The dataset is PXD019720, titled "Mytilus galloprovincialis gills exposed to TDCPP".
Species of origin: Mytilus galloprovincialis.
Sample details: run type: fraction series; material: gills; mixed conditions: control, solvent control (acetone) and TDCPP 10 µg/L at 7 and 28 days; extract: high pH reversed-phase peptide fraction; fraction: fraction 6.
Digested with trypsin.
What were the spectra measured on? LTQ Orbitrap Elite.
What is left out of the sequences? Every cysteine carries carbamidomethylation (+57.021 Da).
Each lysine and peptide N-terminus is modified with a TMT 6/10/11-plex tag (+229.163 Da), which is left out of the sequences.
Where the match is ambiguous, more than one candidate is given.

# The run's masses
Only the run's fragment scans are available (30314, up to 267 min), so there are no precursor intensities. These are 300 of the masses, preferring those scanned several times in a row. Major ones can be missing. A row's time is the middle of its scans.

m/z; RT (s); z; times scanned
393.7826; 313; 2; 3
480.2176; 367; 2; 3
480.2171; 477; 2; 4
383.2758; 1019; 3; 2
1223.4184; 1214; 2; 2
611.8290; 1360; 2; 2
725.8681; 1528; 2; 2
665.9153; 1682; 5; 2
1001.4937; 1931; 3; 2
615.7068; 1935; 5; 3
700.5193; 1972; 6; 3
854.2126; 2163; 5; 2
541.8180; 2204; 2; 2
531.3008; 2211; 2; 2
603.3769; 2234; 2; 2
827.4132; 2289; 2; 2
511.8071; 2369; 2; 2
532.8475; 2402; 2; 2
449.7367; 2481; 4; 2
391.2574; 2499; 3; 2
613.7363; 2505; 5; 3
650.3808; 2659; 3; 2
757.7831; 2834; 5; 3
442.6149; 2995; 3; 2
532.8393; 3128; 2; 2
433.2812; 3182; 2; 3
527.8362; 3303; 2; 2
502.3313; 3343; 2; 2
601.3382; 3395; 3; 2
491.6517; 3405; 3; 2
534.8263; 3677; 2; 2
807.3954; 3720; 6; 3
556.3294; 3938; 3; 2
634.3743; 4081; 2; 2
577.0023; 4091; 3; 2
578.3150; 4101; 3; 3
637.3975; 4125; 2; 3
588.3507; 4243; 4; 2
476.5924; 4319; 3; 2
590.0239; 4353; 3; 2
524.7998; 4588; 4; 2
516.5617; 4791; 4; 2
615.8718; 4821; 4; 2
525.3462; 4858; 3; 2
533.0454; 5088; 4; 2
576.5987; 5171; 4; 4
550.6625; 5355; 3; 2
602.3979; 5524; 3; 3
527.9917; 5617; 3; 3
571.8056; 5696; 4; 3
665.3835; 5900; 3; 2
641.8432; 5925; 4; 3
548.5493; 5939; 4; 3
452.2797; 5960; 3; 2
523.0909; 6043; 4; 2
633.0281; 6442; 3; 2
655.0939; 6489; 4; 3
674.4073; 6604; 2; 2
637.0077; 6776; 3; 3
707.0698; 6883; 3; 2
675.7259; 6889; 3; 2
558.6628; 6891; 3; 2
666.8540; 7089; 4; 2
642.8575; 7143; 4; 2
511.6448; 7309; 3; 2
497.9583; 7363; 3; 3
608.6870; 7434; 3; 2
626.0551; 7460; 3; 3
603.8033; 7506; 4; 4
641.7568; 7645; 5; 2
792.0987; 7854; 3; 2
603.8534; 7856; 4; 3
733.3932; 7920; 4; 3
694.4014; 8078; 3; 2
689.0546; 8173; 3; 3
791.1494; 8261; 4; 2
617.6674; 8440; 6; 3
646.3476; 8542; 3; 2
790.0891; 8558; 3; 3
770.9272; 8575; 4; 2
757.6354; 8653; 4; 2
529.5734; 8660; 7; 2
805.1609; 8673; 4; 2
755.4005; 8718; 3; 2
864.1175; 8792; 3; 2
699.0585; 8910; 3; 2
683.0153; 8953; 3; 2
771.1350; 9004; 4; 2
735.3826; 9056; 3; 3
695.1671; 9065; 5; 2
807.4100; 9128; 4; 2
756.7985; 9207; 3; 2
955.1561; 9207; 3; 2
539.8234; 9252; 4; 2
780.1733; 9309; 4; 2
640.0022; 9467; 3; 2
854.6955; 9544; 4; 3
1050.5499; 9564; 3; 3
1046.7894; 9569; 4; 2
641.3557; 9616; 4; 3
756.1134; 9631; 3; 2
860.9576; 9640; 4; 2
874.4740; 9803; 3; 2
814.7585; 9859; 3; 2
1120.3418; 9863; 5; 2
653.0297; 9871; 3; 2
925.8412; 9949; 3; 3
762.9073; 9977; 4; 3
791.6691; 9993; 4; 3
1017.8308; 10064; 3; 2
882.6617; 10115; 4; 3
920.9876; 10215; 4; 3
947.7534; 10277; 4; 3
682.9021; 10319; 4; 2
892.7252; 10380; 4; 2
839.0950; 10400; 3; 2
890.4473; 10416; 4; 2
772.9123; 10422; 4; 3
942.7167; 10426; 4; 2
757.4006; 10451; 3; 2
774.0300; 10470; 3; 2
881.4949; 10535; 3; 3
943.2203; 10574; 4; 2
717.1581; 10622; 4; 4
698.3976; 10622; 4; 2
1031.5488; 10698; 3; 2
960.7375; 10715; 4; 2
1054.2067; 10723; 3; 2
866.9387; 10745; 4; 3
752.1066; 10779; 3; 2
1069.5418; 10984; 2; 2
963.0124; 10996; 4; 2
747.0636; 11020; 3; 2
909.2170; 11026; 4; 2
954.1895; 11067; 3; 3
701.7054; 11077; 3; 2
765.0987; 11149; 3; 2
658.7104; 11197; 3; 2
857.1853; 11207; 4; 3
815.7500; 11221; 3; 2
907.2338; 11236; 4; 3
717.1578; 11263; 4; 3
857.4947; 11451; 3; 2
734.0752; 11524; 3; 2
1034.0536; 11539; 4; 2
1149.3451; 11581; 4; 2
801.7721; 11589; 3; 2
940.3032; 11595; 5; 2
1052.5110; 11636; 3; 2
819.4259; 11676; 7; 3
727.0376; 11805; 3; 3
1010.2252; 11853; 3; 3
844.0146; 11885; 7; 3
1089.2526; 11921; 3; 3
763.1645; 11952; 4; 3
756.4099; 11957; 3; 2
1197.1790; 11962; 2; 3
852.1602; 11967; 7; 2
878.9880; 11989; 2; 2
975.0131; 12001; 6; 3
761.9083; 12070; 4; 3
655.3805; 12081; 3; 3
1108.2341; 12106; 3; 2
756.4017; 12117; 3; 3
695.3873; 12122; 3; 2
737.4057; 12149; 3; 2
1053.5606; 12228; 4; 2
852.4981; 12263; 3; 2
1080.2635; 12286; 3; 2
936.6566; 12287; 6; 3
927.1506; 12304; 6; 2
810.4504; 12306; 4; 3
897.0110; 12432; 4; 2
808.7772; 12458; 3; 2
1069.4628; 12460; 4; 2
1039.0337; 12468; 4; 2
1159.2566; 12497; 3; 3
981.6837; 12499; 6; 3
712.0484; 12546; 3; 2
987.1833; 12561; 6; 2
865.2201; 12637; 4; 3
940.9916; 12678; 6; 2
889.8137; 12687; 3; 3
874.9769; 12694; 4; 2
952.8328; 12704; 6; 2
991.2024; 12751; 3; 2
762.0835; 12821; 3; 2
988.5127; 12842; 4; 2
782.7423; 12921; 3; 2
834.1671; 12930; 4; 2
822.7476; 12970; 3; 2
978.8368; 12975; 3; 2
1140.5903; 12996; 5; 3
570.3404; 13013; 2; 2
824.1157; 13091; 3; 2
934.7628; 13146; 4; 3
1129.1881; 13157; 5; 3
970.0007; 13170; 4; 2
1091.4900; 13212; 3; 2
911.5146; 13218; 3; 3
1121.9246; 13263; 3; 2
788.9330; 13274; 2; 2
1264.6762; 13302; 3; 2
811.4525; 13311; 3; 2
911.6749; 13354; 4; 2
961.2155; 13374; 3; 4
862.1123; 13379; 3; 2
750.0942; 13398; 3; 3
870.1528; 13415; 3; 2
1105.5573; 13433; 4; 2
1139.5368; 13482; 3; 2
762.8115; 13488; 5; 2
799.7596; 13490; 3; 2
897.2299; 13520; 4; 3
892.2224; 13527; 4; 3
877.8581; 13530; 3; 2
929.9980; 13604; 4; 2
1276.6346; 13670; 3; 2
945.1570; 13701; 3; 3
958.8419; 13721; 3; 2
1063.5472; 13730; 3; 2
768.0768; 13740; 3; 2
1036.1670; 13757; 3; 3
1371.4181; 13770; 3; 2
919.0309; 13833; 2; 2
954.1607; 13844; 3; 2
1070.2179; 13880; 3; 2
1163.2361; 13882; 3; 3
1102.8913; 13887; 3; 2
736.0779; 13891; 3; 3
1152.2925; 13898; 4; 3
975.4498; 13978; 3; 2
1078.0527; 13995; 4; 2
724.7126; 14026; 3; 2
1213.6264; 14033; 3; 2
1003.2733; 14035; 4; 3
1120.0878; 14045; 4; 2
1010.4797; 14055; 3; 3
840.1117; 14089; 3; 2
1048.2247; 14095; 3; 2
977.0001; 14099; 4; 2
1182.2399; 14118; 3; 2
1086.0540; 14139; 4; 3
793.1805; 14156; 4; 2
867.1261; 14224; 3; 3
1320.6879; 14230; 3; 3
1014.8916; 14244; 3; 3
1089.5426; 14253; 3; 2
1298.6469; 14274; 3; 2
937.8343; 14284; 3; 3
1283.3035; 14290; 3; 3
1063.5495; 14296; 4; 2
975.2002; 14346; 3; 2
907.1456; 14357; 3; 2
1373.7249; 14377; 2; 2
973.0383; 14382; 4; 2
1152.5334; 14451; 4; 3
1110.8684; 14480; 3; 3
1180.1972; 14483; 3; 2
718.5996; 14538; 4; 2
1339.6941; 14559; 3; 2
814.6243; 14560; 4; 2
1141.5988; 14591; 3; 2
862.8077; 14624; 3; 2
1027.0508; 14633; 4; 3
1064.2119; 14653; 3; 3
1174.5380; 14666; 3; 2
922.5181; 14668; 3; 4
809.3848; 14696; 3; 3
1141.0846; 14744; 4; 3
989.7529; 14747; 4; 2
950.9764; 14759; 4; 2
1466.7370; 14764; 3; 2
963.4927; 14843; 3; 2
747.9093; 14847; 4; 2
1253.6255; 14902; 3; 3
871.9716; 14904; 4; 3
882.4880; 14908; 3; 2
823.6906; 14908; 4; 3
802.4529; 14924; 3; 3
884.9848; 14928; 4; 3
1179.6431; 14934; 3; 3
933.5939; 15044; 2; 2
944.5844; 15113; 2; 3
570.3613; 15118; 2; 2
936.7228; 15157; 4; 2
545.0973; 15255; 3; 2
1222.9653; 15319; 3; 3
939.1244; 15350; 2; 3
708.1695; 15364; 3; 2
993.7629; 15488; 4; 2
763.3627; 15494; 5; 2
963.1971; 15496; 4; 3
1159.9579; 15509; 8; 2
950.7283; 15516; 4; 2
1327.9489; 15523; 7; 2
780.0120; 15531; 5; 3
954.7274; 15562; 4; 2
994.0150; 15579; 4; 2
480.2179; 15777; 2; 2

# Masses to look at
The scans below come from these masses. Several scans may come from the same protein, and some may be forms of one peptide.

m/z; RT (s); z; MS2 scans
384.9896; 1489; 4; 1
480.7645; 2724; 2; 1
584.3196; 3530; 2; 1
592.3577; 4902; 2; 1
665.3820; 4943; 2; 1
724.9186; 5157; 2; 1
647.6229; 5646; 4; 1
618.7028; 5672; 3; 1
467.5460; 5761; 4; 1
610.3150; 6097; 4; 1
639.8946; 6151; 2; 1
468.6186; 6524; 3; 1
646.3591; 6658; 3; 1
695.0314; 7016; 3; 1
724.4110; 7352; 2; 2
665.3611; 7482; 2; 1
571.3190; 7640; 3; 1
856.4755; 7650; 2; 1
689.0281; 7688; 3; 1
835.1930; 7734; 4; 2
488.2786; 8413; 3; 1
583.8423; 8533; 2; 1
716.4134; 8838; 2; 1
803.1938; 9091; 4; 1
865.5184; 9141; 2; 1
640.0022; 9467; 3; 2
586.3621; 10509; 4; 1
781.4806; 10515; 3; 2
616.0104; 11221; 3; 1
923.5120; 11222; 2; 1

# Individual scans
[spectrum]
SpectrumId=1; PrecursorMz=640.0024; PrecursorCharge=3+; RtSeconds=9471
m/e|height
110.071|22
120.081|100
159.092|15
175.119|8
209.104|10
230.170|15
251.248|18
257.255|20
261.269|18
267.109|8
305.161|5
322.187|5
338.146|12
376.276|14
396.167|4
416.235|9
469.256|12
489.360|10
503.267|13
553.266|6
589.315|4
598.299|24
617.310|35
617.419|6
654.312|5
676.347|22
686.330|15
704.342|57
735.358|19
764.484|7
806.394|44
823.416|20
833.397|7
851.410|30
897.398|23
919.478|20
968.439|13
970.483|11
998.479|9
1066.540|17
Sequence: YCTQDAWFQIK (99%)
Protein: Delta(3,5)-Delta(2,4)-dienoyl-CoA isomerase, mitochondrial (MGAL_10B055141, A0A8B6EPU1)
Explained peaks: imm F at 120.08 | imm W at 159.09 | intact tag at 230.17 | y1 at 376.28 | y2 at 489.36 | b2 at 553.27 | y3 at 617.42 | b3 at 654.31 | y4 at 764.48 | b5 at 897.40 | b6 at 968.44

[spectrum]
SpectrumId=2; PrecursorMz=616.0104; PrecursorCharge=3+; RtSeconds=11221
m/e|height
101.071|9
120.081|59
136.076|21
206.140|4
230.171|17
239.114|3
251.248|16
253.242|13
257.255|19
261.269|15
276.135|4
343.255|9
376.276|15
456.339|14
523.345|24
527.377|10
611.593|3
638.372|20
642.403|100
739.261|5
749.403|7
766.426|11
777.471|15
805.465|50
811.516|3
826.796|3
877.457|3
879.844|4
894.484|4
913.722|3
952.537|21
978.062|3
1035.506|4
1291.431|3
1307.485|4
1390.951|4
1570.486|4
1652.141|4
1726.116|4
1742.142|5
Sequence: ILADYFQQDFK (99%)
Protein: Heat shock 70kDa protein 4 (MGAL_10B001456, A0A8B6HQH7)
Explained peaks: imm Q at 101.07 | imm F at 120.08 | imm Y at 136.08 | intact tag at 230.17 | internal FQ at 276.14 | b1 at 343.26 | y1 at 376.28 | b2 at 456.34 | y2 at 523.35 | b3 at 527.38 | y3 at 638.37 | b4 at 642.40 | y4-17 at 749.40 | y4 at 766.43 | a5 at 777.47 | b5 at 805.47 | y5-17 at 877.46 | y5 at 894.48 | b6 at 952.54

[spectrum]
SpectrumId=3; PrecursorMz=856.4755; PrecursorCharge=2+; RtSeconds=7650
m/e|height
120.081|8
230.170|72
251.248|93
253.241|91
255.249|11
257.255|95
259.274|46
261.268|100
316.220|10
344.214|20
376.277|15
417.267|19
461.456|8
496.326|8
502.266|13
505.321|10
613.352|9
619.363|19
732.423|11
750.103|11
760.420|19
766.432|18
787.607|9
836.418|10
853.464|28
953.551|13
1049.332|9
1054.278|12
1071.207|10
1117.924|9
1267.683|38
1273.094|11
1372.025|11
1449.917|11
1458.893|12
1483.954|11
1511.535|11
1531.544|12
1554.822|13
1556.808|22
Sequence: NTPAFVSFNEK (99%)
Protein: Heat shock 70kDa protein 4 (MGAL_10B001456, A0A8B6HQH7)
Explained peaks: imm F at 120.08 | intact tag at 230.17 | a1 at 316.22 | b1 at 344.21 | y1 at 376.28 | a2 at 417.27 | internal PAFVS at 502.27 | y2 at 505.32 | b4 at 613.35 | y3 at 619.36 | a5 at 732.42 | b5 at 760.42 | y4 at 766.43 | y5 at 853.46 | y9 at 1267.68

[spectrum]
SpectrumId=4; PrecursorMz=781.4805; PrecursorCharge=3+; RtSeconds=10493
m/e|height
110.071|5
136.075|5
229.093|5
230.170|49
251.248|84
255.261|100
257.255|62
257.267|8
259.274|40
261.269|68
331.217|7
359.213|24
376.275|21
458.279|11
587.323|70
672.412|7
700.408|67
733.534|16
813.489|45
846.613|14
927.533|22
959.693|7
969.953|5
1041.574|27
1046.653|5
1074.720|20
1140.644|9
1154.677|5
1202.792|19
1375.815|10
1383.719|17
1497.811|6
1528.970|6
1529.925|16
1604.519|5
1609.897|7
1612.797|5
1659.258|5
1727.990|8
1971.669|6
Sequence: EVEIINNVQDLLKK (99%)
Protein: Tektin (MGAL_10B089700, A0A8B6FPY5)
Explained peaks: internal NN at 229.09 | intact tag at 230.17 | a1 at 331.22 | b1 at 359.21 | y1 at 376.28 | b2 at 458.28 | b3 at 587.32 | a4 at 672.41 | b4 at 700.41 | y2 at 733.53 | b5 at 813.49 | y3 at 846.61 | b6 at 927.53 | y4 at 959.69 | b7 at 1041.57 | y5 at 1074.72 | b8 at 1140.64 | y6 at 1202.79 | b10 at 1383.72 | y9 at 1529.93 | b12 at 1609.90

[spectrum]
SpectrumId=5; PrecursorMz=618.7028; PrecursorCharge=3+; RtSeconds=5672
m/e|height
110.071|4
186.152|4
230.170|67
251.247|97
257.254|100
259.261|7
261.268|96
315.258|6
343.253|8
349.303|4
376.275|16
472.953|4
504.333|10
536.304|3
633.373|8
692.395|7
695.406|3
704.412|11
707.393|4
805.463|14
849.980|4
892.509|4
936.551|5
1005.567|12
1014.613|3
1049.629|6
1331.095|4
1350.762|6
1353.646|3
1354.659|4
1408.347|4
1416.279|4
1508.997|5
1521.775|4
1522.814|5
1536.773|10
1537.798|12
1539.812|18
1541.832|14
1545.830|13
Sequence: FKDSLTAEQK (90%)
Protein: HMG box domain-containing protein (MGAL_10B020397, A0A8B6ENN9)
Explained peaks: intact tag at 230.17 | y1 at 376.28 | y2 at 504.33 | y3 at 633.37 | y4 at 704.41 | y5 at 805.46 | b4 at 936.55 | y7 at 1005.57 | b5 at 1049.63 | b8 at 1350.76

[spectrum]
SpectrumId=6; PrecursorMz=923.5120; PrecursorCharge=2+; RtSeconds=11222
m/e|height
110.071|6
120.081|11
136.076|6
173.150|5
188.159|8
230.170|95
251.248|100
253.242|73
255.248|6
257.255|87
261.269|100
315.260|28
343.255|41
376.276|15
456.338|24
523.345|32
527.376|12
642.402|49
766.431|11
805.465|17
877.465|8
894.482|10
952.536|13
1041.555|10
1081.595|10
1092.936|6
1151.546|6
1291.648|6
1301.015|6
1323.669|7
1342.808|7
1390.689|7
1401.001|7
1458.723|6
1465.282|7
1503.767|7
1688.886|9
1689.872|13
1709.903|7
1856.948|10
The same neutral mass as scan 2, in a different charge state and at about the same time. Shared peaks include scan 2's b3, b4, b5, b6, y1, y2, y4 and y5.
Sequence: ILADYFQQDFK (99%)
Protein: Heat shock 70kDa protein 4 (MGAL_10B001456, A0A8B6HQH7)
Explained peaks: imm F at 120.08 | imm Y at 136.08 | intact tag at 230.17 | a1 at 315.26 | b1 at 343.26 | y1 at 376.28 | b2 at 456.34 | y2 at 523.35 | b3 at 527.38 | b4 at 642.40 | y4 at 766.43 | b5 at 805.47 | y5-17 at 877.47 | y5 at 894.48 | b6 at 952.54 | y6 at 1041.56 | b9 at 1323.67 | y9 at 1390.69 | y10 at 1503.77

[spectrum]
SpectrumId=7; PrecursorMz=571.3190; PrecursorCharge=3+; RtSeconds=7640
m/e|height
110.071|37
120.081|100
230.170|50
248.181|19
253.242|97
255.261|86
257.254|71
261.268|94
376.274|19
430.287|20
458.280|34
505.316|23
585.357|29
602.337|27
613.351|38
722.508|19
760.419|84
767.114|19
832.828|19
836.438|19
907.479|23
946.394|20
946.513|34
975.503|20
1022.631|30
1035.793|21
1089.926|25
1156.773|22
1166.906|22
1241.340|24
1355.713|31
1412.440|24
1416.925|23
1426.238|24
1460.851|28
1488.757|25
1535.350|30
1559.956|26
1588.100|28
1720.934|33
Same neutral mass as scan 3, in a different charge state and at about the same time. Recurring here: scan 3's b4, b5, y1 and y2.
Sequence: NTPAFVSFNEK (99%)
Protein: Heat shock 70kDa protein 4 (MGAL_10B001456, A0A8B6HQH7)
Explained peaks: imm F at 120.08 | intact tag at 230.17 | y1 at 376.27 | y2 at 505.32 | a4 at 585.36 | y3-17 at 602.34 | b4 at 613.35 | b5 at 760.42 | y5-17 at 836.44 | b7 at 946.51

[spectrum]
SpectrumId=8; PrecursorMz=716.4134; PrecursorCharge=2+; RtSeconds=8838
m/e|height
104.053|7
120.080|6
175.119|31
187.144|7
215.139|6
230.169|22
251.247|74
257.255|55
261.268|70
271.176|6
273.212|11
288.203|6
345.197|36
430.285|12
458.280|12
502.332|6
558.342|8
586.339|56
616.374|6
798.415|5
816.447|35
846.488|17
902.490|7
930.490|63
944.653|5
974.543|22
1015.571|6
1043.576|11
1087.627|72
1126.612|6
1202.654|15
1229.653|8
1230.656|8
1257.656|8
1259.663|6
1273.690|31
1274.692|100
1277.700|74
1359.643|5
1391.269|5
Sequence: DLQMVNITLR (99%)
Protein: Prohibitin (MGAL_10B003470, A0A8B6BJW5)
Explained peaks: imm M at 104.05 | y1 at 175.12 | internal IT-28 at 187.14 | internal IT at 215.14 | intact tag at 230.17 | y2-17 at 271.18 | y2 at 288.20 | b1 at 345.20 | a2 at 430.29 | b2 at 458.28 | y4 at 502.33 | a3 at 558.34 | b3 at 586.34 | y5 at 616.37 | b5 at 816.45 | y7 at 846.49 | a6 at 902.49 | b6 at 930.49 | y8 at 974.54 | b7 at 1043.58 | y9 at 1087.63 | b8-18 at 1126.61

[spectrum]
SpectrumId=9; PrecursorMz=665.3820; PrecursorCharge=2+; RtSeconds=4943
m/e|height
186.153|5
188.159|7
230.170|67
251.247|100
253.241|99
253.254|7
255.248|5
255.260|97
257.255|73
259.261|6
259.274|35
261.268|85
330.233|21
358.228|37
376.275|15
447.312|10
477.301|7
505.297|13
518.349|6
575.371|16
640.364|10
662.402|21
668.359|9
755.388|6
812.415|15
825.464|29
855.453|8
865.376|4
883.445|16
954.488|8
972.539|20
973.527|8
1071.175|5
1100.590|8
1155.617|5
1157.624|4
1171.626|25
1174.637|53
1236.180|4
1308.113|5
Sequence: QFYSGAAK (99%)
Protein: Tektin (MGAL_10B089700, A0A8B6FPY5)
Explained peaks: intact tag at 230.17 | a1 at 330.23 | b1 at 358.23 | y1 at 376.28 | y2 at 447.31 | a2 at 477.30 | b2 at 505.30 | y3 at 518.35 | y4 at 575.37 | a3 at 640.36 | y5 at 662.40 | b3 at 668.36 | b4 at 755.39 | b5 at 812.42 | y6 at 825.46 | a6 at 855.45 | b6 at 883.45 | b7 at 954.49 | y7 at 972.54

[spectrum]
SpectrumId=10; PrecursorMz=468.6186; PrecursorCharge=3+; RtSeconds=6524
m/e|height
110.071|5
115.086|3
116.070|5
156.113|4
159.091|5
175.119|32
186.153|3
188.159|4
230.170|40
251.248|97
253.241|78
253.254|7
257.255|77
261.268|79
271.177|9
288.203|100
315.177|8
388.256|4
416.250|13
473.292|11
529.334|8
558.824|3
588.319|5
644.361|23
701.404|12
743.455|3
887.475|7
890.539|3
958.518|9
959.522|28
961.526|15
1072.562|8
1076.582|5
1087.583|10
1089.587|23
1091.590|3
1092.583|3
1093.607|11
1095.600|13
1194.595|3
Sequence: WLDKDLR (99%)
Protein: START domain-containing protein (MGAL_10B061317, A0A8B6H477)
Explained peaks: imm W at 159.09 | y1 at 175.12 | intact tag at 230.17 | y2-17 at 271.18 | y2 at 288.20 | a1 at 388.26 | b1 at 416.25 | b2 at 529.33 | b5^2 at 558.82 | internal DKD at 588.32 | b3 at 644.36 | internal LDKD at 701.40 | y4-17 at 743.46

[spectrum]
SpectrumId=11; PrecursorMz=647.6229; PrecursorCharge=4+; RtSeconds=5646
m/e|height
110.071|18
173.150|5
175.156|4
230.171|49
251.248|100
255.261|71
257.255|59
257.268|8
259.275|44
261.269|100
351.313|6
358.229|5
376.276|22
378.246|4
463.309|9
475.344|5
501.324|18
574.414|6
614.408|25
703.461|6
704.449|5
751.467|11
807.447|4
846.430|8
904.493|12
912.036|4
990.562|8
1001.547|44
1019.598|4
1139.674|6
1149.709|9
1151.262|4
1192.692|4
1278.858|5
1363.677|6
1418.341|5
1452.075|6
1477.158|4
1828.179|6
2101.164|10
Sequence: unknown

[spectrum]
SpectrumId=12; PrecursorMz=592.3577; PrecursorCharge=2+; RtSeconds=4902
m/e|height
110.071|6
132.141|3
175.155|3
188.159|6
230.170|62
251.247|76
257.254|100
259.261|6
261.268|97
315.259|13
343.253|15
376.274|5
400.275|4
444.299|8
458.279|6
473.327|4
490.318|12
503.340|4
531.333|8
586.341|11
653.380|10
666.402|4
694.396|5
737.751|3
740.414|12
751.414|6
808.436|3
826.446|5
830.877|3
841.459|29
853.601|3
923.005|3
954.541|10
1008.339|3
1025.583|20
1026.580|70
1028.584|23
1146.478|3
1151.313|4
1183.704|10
Sequence: LTSYGGK (99%)
Protein: Heparan sulfate proteoglycan 2 (Perlecan) (MGAL_10B082162, A0A8B6H9R0)
Explained peaks: intact tag at 230.17 | a1 at 315.26 | b1 at 343.25 | y1 at 376.27 | b2 at 444.30 | y3 at 490.32 | a3 at 503.34 | b3 at 531.33 | y4 at 653.38 | a4 at 666.40 | b4 at 694.40 | y5 at 740.41 | b5 at 751.41 | b6 at 808.44 | y6 at 841.46 | precursor at 1183.70

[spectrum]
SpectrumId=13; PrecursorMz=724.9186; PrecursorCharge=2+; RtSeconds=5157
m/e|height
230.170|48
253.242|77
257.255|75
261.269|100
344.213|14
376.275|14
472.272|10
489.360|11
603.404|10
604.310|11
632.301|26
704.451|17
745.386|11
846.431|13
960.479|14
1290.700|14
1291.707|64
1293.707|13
Sequence: NQCITNLK (99%)
Protein: Heat shock 70kDa protein 4 (MGAL_10B001456, A0A8B6HQH7)
Explained peaks: intact tag at 230.17 | b1 at 344.21 | y1 at 376.28 | b2 at 472.27 | y2 at 489.36 | y3 at 603.40 | a3 at 604.31 | b3 at 632.30 | y4 at 704.45 | b4 at 745.39 | b5 at 846.43 | b6 at 960.48

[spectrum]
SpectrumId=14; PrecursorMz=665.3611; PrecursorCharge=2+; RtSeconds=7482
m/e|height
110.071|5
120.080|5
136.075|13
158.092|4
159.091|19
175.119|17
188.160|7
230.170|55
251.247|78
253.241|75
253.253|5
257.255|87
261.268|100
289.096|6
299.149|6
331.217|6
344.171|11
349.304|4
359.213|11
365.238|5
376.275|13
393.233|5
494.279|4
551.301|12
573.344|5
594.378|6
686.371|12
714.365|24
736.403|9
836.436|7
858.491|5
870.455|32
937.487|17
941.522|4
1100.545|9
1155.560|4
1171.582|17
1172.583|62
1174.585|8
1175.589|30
Sequence: YTGYVGVWR (99%)
Protein: Heparan sulfate proteoglycan 2 (Perlecan) (MGAL_10B082162, A0A8B6H9R0)
Explained peaks: imm Y at 136.08 | y1-17 at 158.09 | imm W at 159.09 | y1 at 175.12 | intact tag at 230.17 | y2-17 at 344.17 | a1 at 365.24 | b1 at 393.23 | b2 at 494.28 | b3 at 551.30 | a4 at 686.37 | b4 at 714.37 | y7 at 836.44 | b6 at 870.46 | y8 at 937.49
Probably mixed in: EITYFAK, 2+, precursor 665.39. Ions: y1 at 376.28 | b3 at 573.34 | y3 at 594.38 | b4 at 736.40 | y5 at 858.49

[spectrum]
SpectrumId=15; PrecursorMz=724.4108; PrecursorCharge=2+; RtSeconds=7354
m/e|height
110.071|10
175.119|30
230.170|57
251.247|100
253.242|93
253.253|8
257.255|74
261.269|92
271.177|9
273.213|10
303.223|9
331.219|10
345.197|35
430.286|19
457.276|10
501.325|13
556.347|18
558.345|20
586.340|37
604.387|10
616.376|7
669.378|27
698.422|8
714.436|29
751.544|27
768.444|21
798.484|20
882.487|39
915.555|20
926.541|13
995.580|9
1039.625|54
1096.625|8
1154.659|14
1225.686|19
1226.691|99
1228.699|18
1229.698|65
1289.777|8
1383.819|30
Relative to scan 8, this peptide measures about 15.99 Da heavier. Recurring here: scan 8's b1, b3, y1 and y5.
Sequence: DLQM[Oxidation]VNITLR (90%)
Protein: Prohibitin (MGAL_10B003470, A0A8B6BJW5)
Explained peaks: y1 at 175.12 | intact tag at 230.17 | y2-17 at 271.18 | b1 at 345.20 | a2 at 430.29 | a3 at 558.35 | b3 at 586.34 | y5 at 616.38 | b4-64 at 669.38 | y6-17 at 698.42 | b5-64 at 768.44 | y7-64 at 798.48 | b6-64 at 882.49 | y8-64 at 926.54 | y9-64 at 1039.63 | b8-64 at 1096.63

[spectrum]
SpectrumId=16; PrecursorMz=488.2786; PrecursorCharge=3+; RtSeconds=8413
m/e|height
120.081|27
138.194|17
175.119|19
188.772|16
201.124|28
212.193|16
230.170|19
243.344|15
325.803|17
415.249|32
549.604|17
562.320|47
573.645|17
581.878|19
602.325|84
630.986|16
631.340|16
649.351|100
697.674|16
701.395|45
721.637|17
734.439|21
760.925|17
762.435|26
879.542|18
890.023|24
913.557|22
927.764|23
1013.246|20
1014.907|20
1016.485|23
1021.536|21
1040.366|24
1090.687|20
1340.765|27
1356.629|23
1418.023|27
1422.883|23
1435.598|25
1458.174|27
Sequence: QGFSLVDIAQR (99%)
Protein: Heparan sulfate proteoglycan 2 (Perlecan) (MGAL_10B082162, A0A8B6H9R0)
Explained peaks: imm F at 120.08 | y1 at 175.12 | intact tag at 230.17 | b2 at 415.25 | b3 at 562.32 | y5 at 602.33 | b4-18 at 631.34 | b4 at 649.35 | y6 at 701.40 | a5 at 734.44 | b5 at 762.44

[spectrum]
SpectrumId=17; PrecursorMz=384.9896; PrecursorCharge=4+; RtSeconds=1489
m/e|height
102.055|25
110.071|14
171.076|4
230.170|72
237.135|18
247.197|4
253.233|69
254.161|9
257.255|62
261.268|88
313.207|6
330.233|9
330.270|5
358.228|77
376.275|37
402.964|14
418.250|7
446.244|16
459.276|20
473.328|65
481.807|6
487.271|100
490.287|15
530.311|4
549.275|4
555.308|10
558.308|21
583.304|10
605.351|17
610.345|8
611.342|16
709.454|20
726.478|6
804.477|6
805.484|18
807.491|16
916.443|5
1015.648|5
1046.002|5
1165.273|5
Sequence: QEAPRPRPK (99%)
Protein: Small subunit ribosomal protein S10e (MGAL_10B009147, A0A8B6F519)
Explained peaks: imm E at 102.06 | intact tag at 230.17 | internal PR at 254.16 | a1 at 330.23 | b1 at 358.23 | y1 at 376.28 | b6-17^2 at 446.24 | a2 at 459.28 | y2 at 473.33 | y6-17^2 at 481.81 | b2 at 487.27 | a3 at 530.31 | b3 at 558.31 | y4-17 at 709.45 | y4 at 726.48

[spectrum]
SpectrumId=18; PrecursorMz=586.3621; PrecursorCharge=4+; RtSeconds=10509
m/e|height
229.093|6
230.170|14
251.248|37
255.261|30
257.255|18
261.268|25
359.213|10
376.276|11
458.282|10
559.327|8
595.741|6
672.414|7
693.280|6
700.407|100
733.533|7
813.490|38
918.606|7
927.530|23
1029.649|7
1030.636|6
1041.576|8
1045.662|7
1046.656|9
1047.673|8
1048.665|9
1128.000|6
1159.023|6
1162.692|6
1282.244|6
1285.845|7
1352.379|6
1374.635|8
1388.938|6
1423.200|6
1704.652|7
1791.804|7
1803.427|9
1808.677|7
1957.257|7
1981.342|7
The same neutral mass as scan 4, at another charge and at about the same time. The peaks in common include that scan's b1, b2, b4, b5, b6, b7, y1 and y2.
Sequence: EVEIINNVQDLLKK (99%)
Protein: Tektin (MGAL_10B089700, A0A8B6FPY5)
Explained peaks: internal NN at 229.09 | intact tag at 230.17 | b1 at 359.21 | y1 at 376.28 | b2 at 458.28 | a3 at 559.33 | a4 at 672.41 | b4 at 700.41 | y2 at 733.53 | b5 at 813.49 | b6 at 927.53 | b7 at 1041.58

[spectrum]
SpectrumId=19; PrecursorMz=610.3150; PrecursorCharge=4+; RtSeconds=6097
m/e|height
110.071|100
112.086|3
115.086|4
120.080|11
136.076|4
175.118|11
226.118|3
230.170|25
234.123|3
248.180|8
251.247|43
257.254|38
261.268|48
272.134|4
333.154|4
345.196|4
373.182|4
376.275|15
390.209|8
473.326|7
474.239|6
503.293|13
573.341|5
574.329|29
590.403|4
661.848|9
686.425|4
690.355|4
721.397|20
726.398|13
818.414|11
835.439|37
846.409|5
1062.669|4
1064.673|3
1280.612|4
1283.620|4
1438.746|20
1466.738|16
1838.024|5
Sequence: DELRPQLGS[Dehydrated]DGSHNFALTNR (75%) / DELRPQLGSD[Dehydrated]GSHNFALTNR (10%)
Protein: Heparan sulfate proteoglycan 2 (Perlecan) (MGAL_10B082162, A0A8B6H9R0), if the peptide is right
Explained peaks (best match): imm H at 110.07 | imm R-17 at 112.09 | imm F at 120.08 | y1 at 175.12 | internal PQ at 226.12 | intact tag at 230.17 | y2-17 at 272.13 | internal NFA at 333.15 | b1 at 345.20 | y3-17 at 373.18 | y3 at 390.21 | b2 at 474.24 | y4 at 503.29 | y5 at 574.33 | b10^2 at 661.85 | b11^2 at 690.36 | y6 at 721.40 | b4-17 at 726.40 | y7-17 at 818.41 | y7 at 835.44 | a12 at 1438.75 | b12 at 1466.74

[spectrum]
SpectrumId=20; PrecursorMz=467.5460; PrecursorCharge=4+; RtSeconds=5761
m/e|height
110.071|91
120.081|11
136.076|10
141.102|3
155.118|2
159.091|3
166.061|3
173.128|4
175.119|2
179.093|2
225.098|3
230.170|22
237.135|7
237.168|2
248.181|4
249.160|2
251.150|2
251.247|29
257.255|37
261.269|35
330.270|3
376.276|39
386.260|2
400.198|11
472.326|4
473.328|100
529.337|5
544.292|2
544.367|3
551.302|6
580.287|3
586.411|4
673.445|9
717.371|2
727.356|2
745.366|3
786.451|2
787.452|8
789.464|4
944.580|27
Sequence: EKIDIHSLPK (99%)
Protein: HMG box domain-containing protein (MGAL_10B020397, A0A8B6ENN9)
Explained peaks: imm H at 110.07 | internal HS at 225.10 | intact tag at 230.17 | y2^2 at 237.17 | internal IH at 251.15 | y1 at 376.28 | y2 at 473.33 | b5^2 at 529.34 | y3 at 586.41 | y4 at 673.45 | b4 at 944.58

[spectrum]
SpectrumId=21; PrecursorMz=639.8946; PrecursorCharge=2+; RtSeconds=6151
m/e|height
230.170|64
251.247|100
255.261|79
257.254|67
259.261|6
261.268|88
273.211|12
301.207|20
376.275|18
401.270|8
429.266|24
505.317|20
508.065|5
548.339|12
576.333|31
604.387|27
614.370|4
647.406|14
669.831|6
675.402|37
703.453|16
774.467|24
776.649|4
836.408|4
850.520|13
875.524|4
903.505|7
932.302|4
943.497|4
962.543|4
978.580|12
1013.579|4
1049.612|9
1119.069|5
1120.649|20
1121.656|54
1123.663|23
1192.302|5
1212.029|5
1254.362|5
Sequence: AQFVVEK (99%)
Protein: Prohibitin (MGAL_10B003470, A0A8B6BJW5)
Explained peaks: intact tag at 230.17 | a1 at 273.21 | b1 at 301.21 | y1 at 376.28 | a2 at 401.27 | b2 at 429.27 | y2 at 505.32 | a3 at 548.34 | b3 at 576.33 | y3 at 604.39 | a4 at 647.41 | b4 at 675.40 | y4 at 703.45 | b5 at 774.47 | y5 at 850.52 | b6 at 903.51 | y6 at 978.58

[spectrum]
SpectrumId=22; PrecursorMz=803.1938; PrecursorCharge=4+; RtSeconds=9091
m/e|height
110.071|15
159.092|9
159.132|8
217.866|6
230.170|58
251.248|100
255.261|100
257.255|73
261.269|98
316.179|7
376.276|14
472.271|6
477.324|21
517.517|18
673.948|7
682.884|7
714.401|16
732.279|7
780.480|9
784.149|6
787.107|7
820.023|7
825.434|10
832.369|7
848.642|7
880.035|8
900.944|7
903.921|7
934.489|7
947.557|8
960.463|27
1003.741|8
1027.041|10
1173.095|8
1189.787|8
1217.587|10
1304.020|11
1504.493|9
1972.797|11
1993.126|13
Sequence: QNLEMDWSDKKEALEIDTK (90%)
Protein: Tektin (MGAL_10B089700, A0A8B6FPY5)
Explained peaks: imm W at 159.09 | intact tag at 230.17 | y1 at 376.28 | b2 at 472.27 | y2 at 477.32 | b4 at 714.40 | y6 at 947.56 | b6 at 960.46

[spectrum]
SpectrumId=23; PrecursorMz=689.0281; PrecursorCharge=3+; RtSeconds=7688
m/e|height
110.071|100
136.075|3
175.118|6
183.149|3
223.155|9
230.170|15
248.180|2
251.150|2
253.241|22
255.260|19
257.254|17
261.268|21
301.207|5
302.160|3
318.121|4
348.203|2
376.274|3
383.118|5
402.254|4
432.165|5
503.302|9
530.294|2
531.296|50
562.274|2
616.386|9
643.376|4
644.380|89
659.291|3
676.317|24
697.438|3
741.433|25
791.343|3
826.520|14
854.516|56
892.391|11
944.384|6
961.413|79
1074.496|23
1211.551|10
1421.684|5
Sequence: ATEIPLHIS[Dehydrated]TDNLNCR (90%)
Protein: Tektin (MGAL_10B089700, A0A8B6FPY5)
Explained peaks: imm H at 110.07 | y1 at 175.12 | internal LH-28 at 223.16 | intact tag at 230.17 | internal LH at 251.15 | b1 at 301.21 | y2-17 at 318.12 | internal PLH at 348.20 | b2 at 402.25 | y3-17 at 432.17 | a3 at 503.30 | b3 at 531.30 | y4 at 562.27 | a4 at 616.39 | b4 at 644.38 | y5-17 at 659.29 | y5 at 676.32 | b5 at 741.43 | y6 at 791.34 | a6 at 826.52 | b6 at 854.52 | y7 at 892.39 | y8-17 at 944.38 | y8 at 961.41 | y9 at 1074.50 | y10 at 1211.55 | y12 at 1421.68

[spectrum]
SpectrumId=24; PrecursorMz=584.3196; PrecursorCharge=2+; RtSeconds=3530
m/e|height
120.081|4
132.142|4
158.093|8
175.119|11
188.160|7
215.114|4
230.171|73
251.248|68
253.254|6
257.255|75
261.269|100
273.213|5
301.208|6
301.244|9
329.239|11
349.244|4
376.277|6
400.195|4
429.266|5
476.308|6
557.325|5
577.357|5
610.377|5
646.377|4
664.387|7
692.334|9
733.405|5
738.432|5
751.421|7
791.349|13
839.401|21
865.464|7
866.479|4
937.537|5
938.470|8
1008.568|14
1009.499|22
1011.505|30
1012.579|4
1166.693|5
Sequence: VFTSSNAGR (99%)
Protein: Heparan sulfate proteoglycan 2 (Perlecan) (MGAL_10B082162, A0A8B6H9R0)
Explained peaks: imm F at 120.08 | y1-17 at 158.09 | y1 at 175.12 | y2-17 at 215.11 | intact tag at 230.17 | a1 at 301.24 | b1 at 329.24 | y4-17 at 400.20 | b2 at 476.31 | b3 at 577.36 | b4-18 at 646.38 | b4 at 664.39 | y7 at 692.33 | b5-18 at 733.41 | b5 at 751.42 | y8 at 839.40 | b6 at 865.46

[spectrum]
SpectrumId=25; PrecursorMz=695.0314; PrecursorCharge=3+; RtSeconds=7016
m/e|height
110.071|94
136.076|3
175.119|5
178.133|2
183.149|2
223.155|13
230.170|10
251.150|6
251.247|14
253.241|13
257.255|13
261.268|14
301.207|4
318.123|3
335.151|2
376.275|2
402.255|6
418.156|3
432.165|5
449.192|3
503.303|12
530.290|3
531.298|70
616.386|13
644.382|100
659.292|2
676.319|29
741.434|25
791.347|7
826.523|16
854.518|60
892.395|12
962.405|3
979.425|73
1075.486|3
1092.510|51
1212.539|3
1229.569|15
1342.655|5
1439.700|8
Relative to scan 23, the neutral mass is about 18.01 Da heavier. Shared peaks include scan 23's b3, b4, b5, b6, y1, y5, y6 and y7. Shifted by that mass: that scan's y8 to 979.43, y9 to 1092.51, y10 to 1229.57, y12 to 1439.70.
Sequence: ATEIPLHISTDNLNCR (99%)
Protein: Tektin (MGAL_10B089700, A0A8B6FPY5)
Explained peaks: imm H at 110.07 | y1 at 175.12 | internal LH-28 at 223.16 | intact tag at 230.17 | internal LH at 251.15 | b1 at 301.21 | y2-17 at 318.12 | y2 at 335.15 | b2 at 402.26 | internal STDN at 418.16 | y3-17 at 432.17 | y3 at 449.19 | a3 at 503.30 | b3 at 531.30 | a4 at 616.39 | b4 at 644.38 | y5-17 at 659.29 | y5 at 676.32 | b5 at 741.43 | y6 at 791.35 | a6 at 826.52 | b6 at 854.52 | y7 at 892.40 | y8-17 at 962.41 | y8 at 979.43 | y9-17 at 1075.49 | y9 at 1092.51 | y10-17 at 1212.54 | y10 at 1229.57 | y11 at 1342.66 | y12 at 1439.70

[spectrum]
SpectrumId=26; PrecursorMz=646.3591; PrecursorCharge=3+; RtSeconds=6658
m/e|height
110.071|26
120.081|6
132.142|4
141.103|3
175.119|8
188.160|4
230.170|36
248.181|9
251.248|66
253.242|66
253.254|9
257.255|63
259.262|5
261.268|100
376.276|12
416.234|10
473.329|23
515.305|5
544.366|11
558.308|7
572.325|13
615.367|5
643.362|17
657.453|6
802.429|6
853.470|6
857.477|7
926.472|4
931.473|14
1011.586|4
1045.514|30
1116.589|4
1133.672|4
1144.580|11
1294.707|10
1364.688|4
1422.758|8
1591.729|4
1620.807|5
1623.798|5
Sequence: ADVGAPADGKFQFR (90%)
Protein: Small subunit ribosomal protein S10e (MGAL_10B009147, A0A8B6F519)
Explained peaks: imm F at 120.08 | y1 at 175.12 | intact tag at 230.17 | b2 at 416.23 | b3 at 515.31 | b4 at 572.33 | a5 at 615.37 | b5 at 643.36 | b8 at 926.47 | y6 at 1011.59 | y9 at 1294.71 | y11 at 1422.76

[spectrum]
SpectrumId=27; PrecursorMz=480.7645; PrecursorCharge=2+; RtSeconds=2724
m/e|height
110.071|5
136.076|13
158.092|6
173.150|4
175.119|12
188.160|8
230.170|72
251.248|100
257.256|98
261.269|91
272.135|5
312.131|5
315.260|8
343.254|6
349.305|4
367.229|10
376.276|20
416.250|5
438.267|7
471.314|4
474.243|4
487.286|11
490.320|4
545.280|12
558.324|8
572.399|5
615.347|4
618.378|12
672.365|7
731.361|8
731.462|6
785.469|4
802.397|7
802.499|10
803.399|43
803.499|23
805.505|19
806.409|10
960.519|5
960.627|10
Sequence: WAAGGNR (90%)
Protein: MACPF domain-containing protein (MGAL_10B041098, A0A8B6H884)
Explained peaks: y1-17 at 158.09 | y1 at 175.12 | intact tag at 230.17 | y2-17 at 272.14 | b1 at 416.25 | y5 at 474.24 | b2 at 487.29 | y6 at 545.28 | b3 at 558.32 | b4 at 615.35 | b5 at 672.37 | precursor at 960.52

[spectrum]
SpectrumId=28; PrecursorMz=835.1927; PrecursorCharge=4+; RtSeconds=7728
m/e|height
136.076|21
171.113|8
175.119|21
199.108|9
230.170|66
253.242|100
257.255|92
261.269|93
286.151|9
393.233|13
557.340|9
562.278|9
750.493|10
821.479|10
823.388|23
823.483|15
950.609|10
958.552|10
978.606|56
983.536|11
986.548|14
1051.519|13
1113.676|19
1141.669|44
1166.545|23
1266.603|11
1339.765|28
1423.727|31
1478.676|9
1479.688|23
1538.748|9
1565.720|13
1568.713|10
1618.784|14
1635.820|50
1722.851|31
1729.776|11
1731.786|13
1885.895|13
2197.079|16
Sequence: YKVEYPTLYSPDNEKFNCVQR (99%)
Protein: Glutathione S-transferase 3, mitochondrial (MGAL_10B073118, A0A8B6FZP1)
Explained peaks: imm Y at 136.08 | internal PT-28 at 171.11 | y1 at 175.12 | internal PT at 199.11 | intact tag at 230.17 | y2-17 at 286.15 | b1 at 393.23 | y4 at 562.28 | b2 at 750.49 | y6 at 823.39 | a4 at 950.61 | b4 at 978.61 | a5 at 1113.68 | b5 at 1141.67 | b7 at 1339.77 | y9 at 1423.73 | y10 at 1538.75 | y11-17 at 1618.78 | y11 at 1635.82 | y12 at 1722.85 | y13 at 1885.90 | y16 at 2197.08

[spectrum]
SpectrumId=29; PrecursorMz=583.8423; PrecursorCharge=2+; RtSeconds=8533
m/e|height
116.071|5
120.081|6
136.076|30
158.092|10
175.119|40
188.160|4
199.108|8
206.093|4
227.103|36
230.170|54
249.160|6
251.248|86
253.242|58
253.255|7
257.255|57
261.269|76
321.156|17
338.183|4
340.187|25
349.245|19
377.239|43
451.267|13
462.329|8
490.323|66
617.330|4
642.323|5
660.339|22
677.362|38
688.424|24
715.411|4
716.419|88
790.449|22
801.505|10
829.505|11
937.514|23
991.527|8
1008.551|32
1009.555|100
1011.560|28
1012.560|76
Sequence: FLPEIYR (99%)
Protein: Prohibitin (MGAL_10B003470, A0A8B6BJW5)
Explained peaks: imm F at 120.08 | imm Y at 136.08 | y1-17 at 158.09 | y1 at 175.12 | intact tag at 230.17 | y2-17 at 321.16 | y2 at 338.18 | internal LPE at 340.19 | a1 at 349.25 | b1 at 377.24 | y3 at 451.27 | a2 at 462.33 | b2 at 490.32 | y5-17 at 660.34 | y5 at 677.36 | a4 at 688.42 | b4 at 716.42 | y6 at 790.45 | a5 at 801.51 | b5 at 829.51

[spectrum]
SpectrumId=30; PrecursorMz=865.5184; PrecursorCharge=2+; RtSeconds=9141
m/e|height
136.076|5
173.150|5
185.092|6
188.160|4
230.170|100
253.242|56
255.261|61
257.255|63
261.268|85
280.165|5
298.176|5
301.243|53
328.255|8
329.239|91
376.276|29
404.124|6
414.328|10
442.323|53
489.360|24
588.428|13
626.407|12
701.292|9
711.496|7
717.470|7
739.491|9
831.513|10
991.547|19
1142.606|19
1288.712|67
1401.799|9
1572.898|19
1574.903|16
Sequence: VLPSICNEVLK (99%)
Protein: Prohibitin (MGAL_10B003470, A0A8B6BJW5)
Explained peaks: internal PS at 185.09 | intact tag at 230.17 | internal LPS-18 at 280.17 | internal LPS at 298.18 | a1 at 301.24 | b1 at 329.24 | y1 at 376.28 | internal CNE at 404.12 | a2 at 414.33 | b2 at 442.32 | y2 at 489.36 | y3 at 588.43 | b4 at 626.41 | internal PSICNE at 701.29 | a5 at 711.50 | y4 at 717.47 | b5 at 739.49 | y5 at 831.51 | y6 at 991.55 | b8 at 1142.61 | y9 at 1288.71 | y10 at 1401.80

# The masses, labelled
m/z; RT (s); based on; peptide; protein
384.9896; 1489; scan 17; QEAPRPRPK; Small subunit ribosomal protein S10e (A0A8B6F519)
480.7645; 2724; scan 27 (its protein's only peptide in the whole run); WAAGGNR; MACPF domain-containing protein (A0A8B6H884) (rests on one peptide)
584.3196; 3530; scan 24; VFTSSNAGR; Heparan sulfate proteoglycan 2 (Perlecan) (A0A8B6H9R0)
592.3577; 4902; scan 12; LTSYGGK; Heparan sulfate proteoglycan 2 (Perlecan) (A0A8B6H9R0)
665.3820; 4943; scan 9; QFYSGAAK; Tektin (A0A8B6FPY5)
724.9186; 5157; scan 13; NQCITNLK; Heat shock 70kDa protein 4 (A0A8B6HQH7)
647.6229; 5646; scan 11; unknown; -
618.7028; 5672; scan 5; FKDSLTAEQK; HMG box domain-containing protein (A0A8B6ENN9)
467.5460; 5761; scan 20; EKIDIHSLPK; HMG box domain-containing protein (A0A8B6ENN9)
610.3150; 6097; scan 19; DELRPQLGS[Dehydrated]DGSHNFALTNR (uncertain); Heparan sulfate proteoglycan 2 (Perlecan) (A0A8B6H9R0), if the peptide is right
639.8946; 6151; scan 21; AQFVVEK; Prohibitin (A0A8B6BJW5)
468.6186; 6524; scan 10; WLDKDLR; START domain-containing protein (A0A8B6H477)
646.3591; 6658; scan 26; ADVGAPADGKFQFR; Small subunit ribosomal protein S10e (A0A8B6F519)
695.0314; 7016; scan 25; ATEIPLHISTDNLNCR; Tektin (A0A8B6FPY5)
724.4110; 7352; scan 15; DLQM[Oxidation]VNITLR; Prohibitin (A0A8B6BJW5)
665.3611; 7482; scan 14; YTGYVGVWR; Heparan sulfate proteoglycan 2 (Perlecan) (A0A8B6H9R0)
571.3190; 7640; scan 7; NTPAFVSFNEK; Heat shock 70kDa protein 4 (A0A8B6HQH7)
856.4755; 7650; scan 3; NTPAFVSFNEK; Heat shock 70kDa protein 4 (A0A8B6HQH7)
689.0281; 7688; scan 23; ATEIPLHIS[Dehydrated]TDNLNCR; Tektin (A0A8B6FPY5)
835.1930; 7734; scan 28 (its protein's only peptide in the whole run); YKVEYPTLYSPDNEKFNCVQR; Glutathione S-transferase 3, mitochondrial (A0A8B6FZP1) (rests on one peptide)
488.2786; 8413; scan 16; QGFSLVDIAQR; Heparan sulfate proteoglycan 2 (Perlecan) (A0A8B6H9R0)
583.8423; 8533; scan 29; FLPEIYR; Prohibitin (A0A8B6BJW5)
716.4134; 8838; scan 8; DLQMVNITLR; Prohibitin (A0A8B6BJW5)
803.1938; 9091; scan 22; QNLEMDWSDKKEALEIDTK; Tektin (A0A8B6FPY5)
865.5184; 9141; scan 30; VLPSICNEVLK; Prohibitin (A0A8B6BJW5)
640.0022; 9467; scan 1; YCTQDAWFQIK; Delta(3,5)-Delta(2,4)-dienoyl-CoA isomerase, mitochondrial (A0A8B6EPU1)
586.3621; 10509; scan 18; EVEIINNVQDLLKK; Tektin (A0A8B6FPY5)
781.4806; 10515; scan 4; EVEIINNVQDLLKK; Tektin (A0A8B6FPY5)
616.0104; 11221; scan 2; ILADYFQQDFK; Heat shock 70kDa protein 4 (A0A8B6HQH7)
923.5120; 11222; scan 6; ILADYFQQDFK; Heat shock 70kDa protein 4 (A0A8B6HQH7)

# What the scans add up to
- Scans 2, 3, 6, 7 and 13: 3 peptides of Heat shock 70kDa protein 4 (MGAL_10B001456, A0A8B6HQH7). These scans cover residues 33-43, 53-60 and 240-250 of its 652 residues.
- Scans 4, 9, 18, 22, 23 and 25: 4 peptides of Tektin (MGAL_10B089700, A0A8B6FPY5). These scans cover residues 146-161, 181-194, 211-229 and 241-248 of its 449 residues.
- Scans 5 and 20: 2 peptides of HMG box domain-containing protein (MGAL_10B020397, A0A8B6ENN9). These scans cover residues 43-52 and 125-134 of its 774 residues.
- Scans 8, 15, 21, 29 and 30: 4 peptides of Prohibitin (MGAL_10B003470, A0A8B6BJW5). These scans cover residues 98-107, 116-122, 132-142 and 210-216 of its 245 residues.
- Scans 12, 14, 16 and 24: 4 peptides of Heparan sulfate proteoglycan 2 (Perlecan) (MGAL_10B082162, A0A8B6H9R0). These scans cover residues 240-248, 1106-1114, 1254-1260 and 1610-1620 of its 2284 residues. Scan 19 may belong here too.
- Scans 17 and 26: 2 peptides of Small subunit ribosomal protein S10e (MGAL_10B009147, A0A8B6F519). These scans cover residues 118-126 and 157-170 of its 183 residues.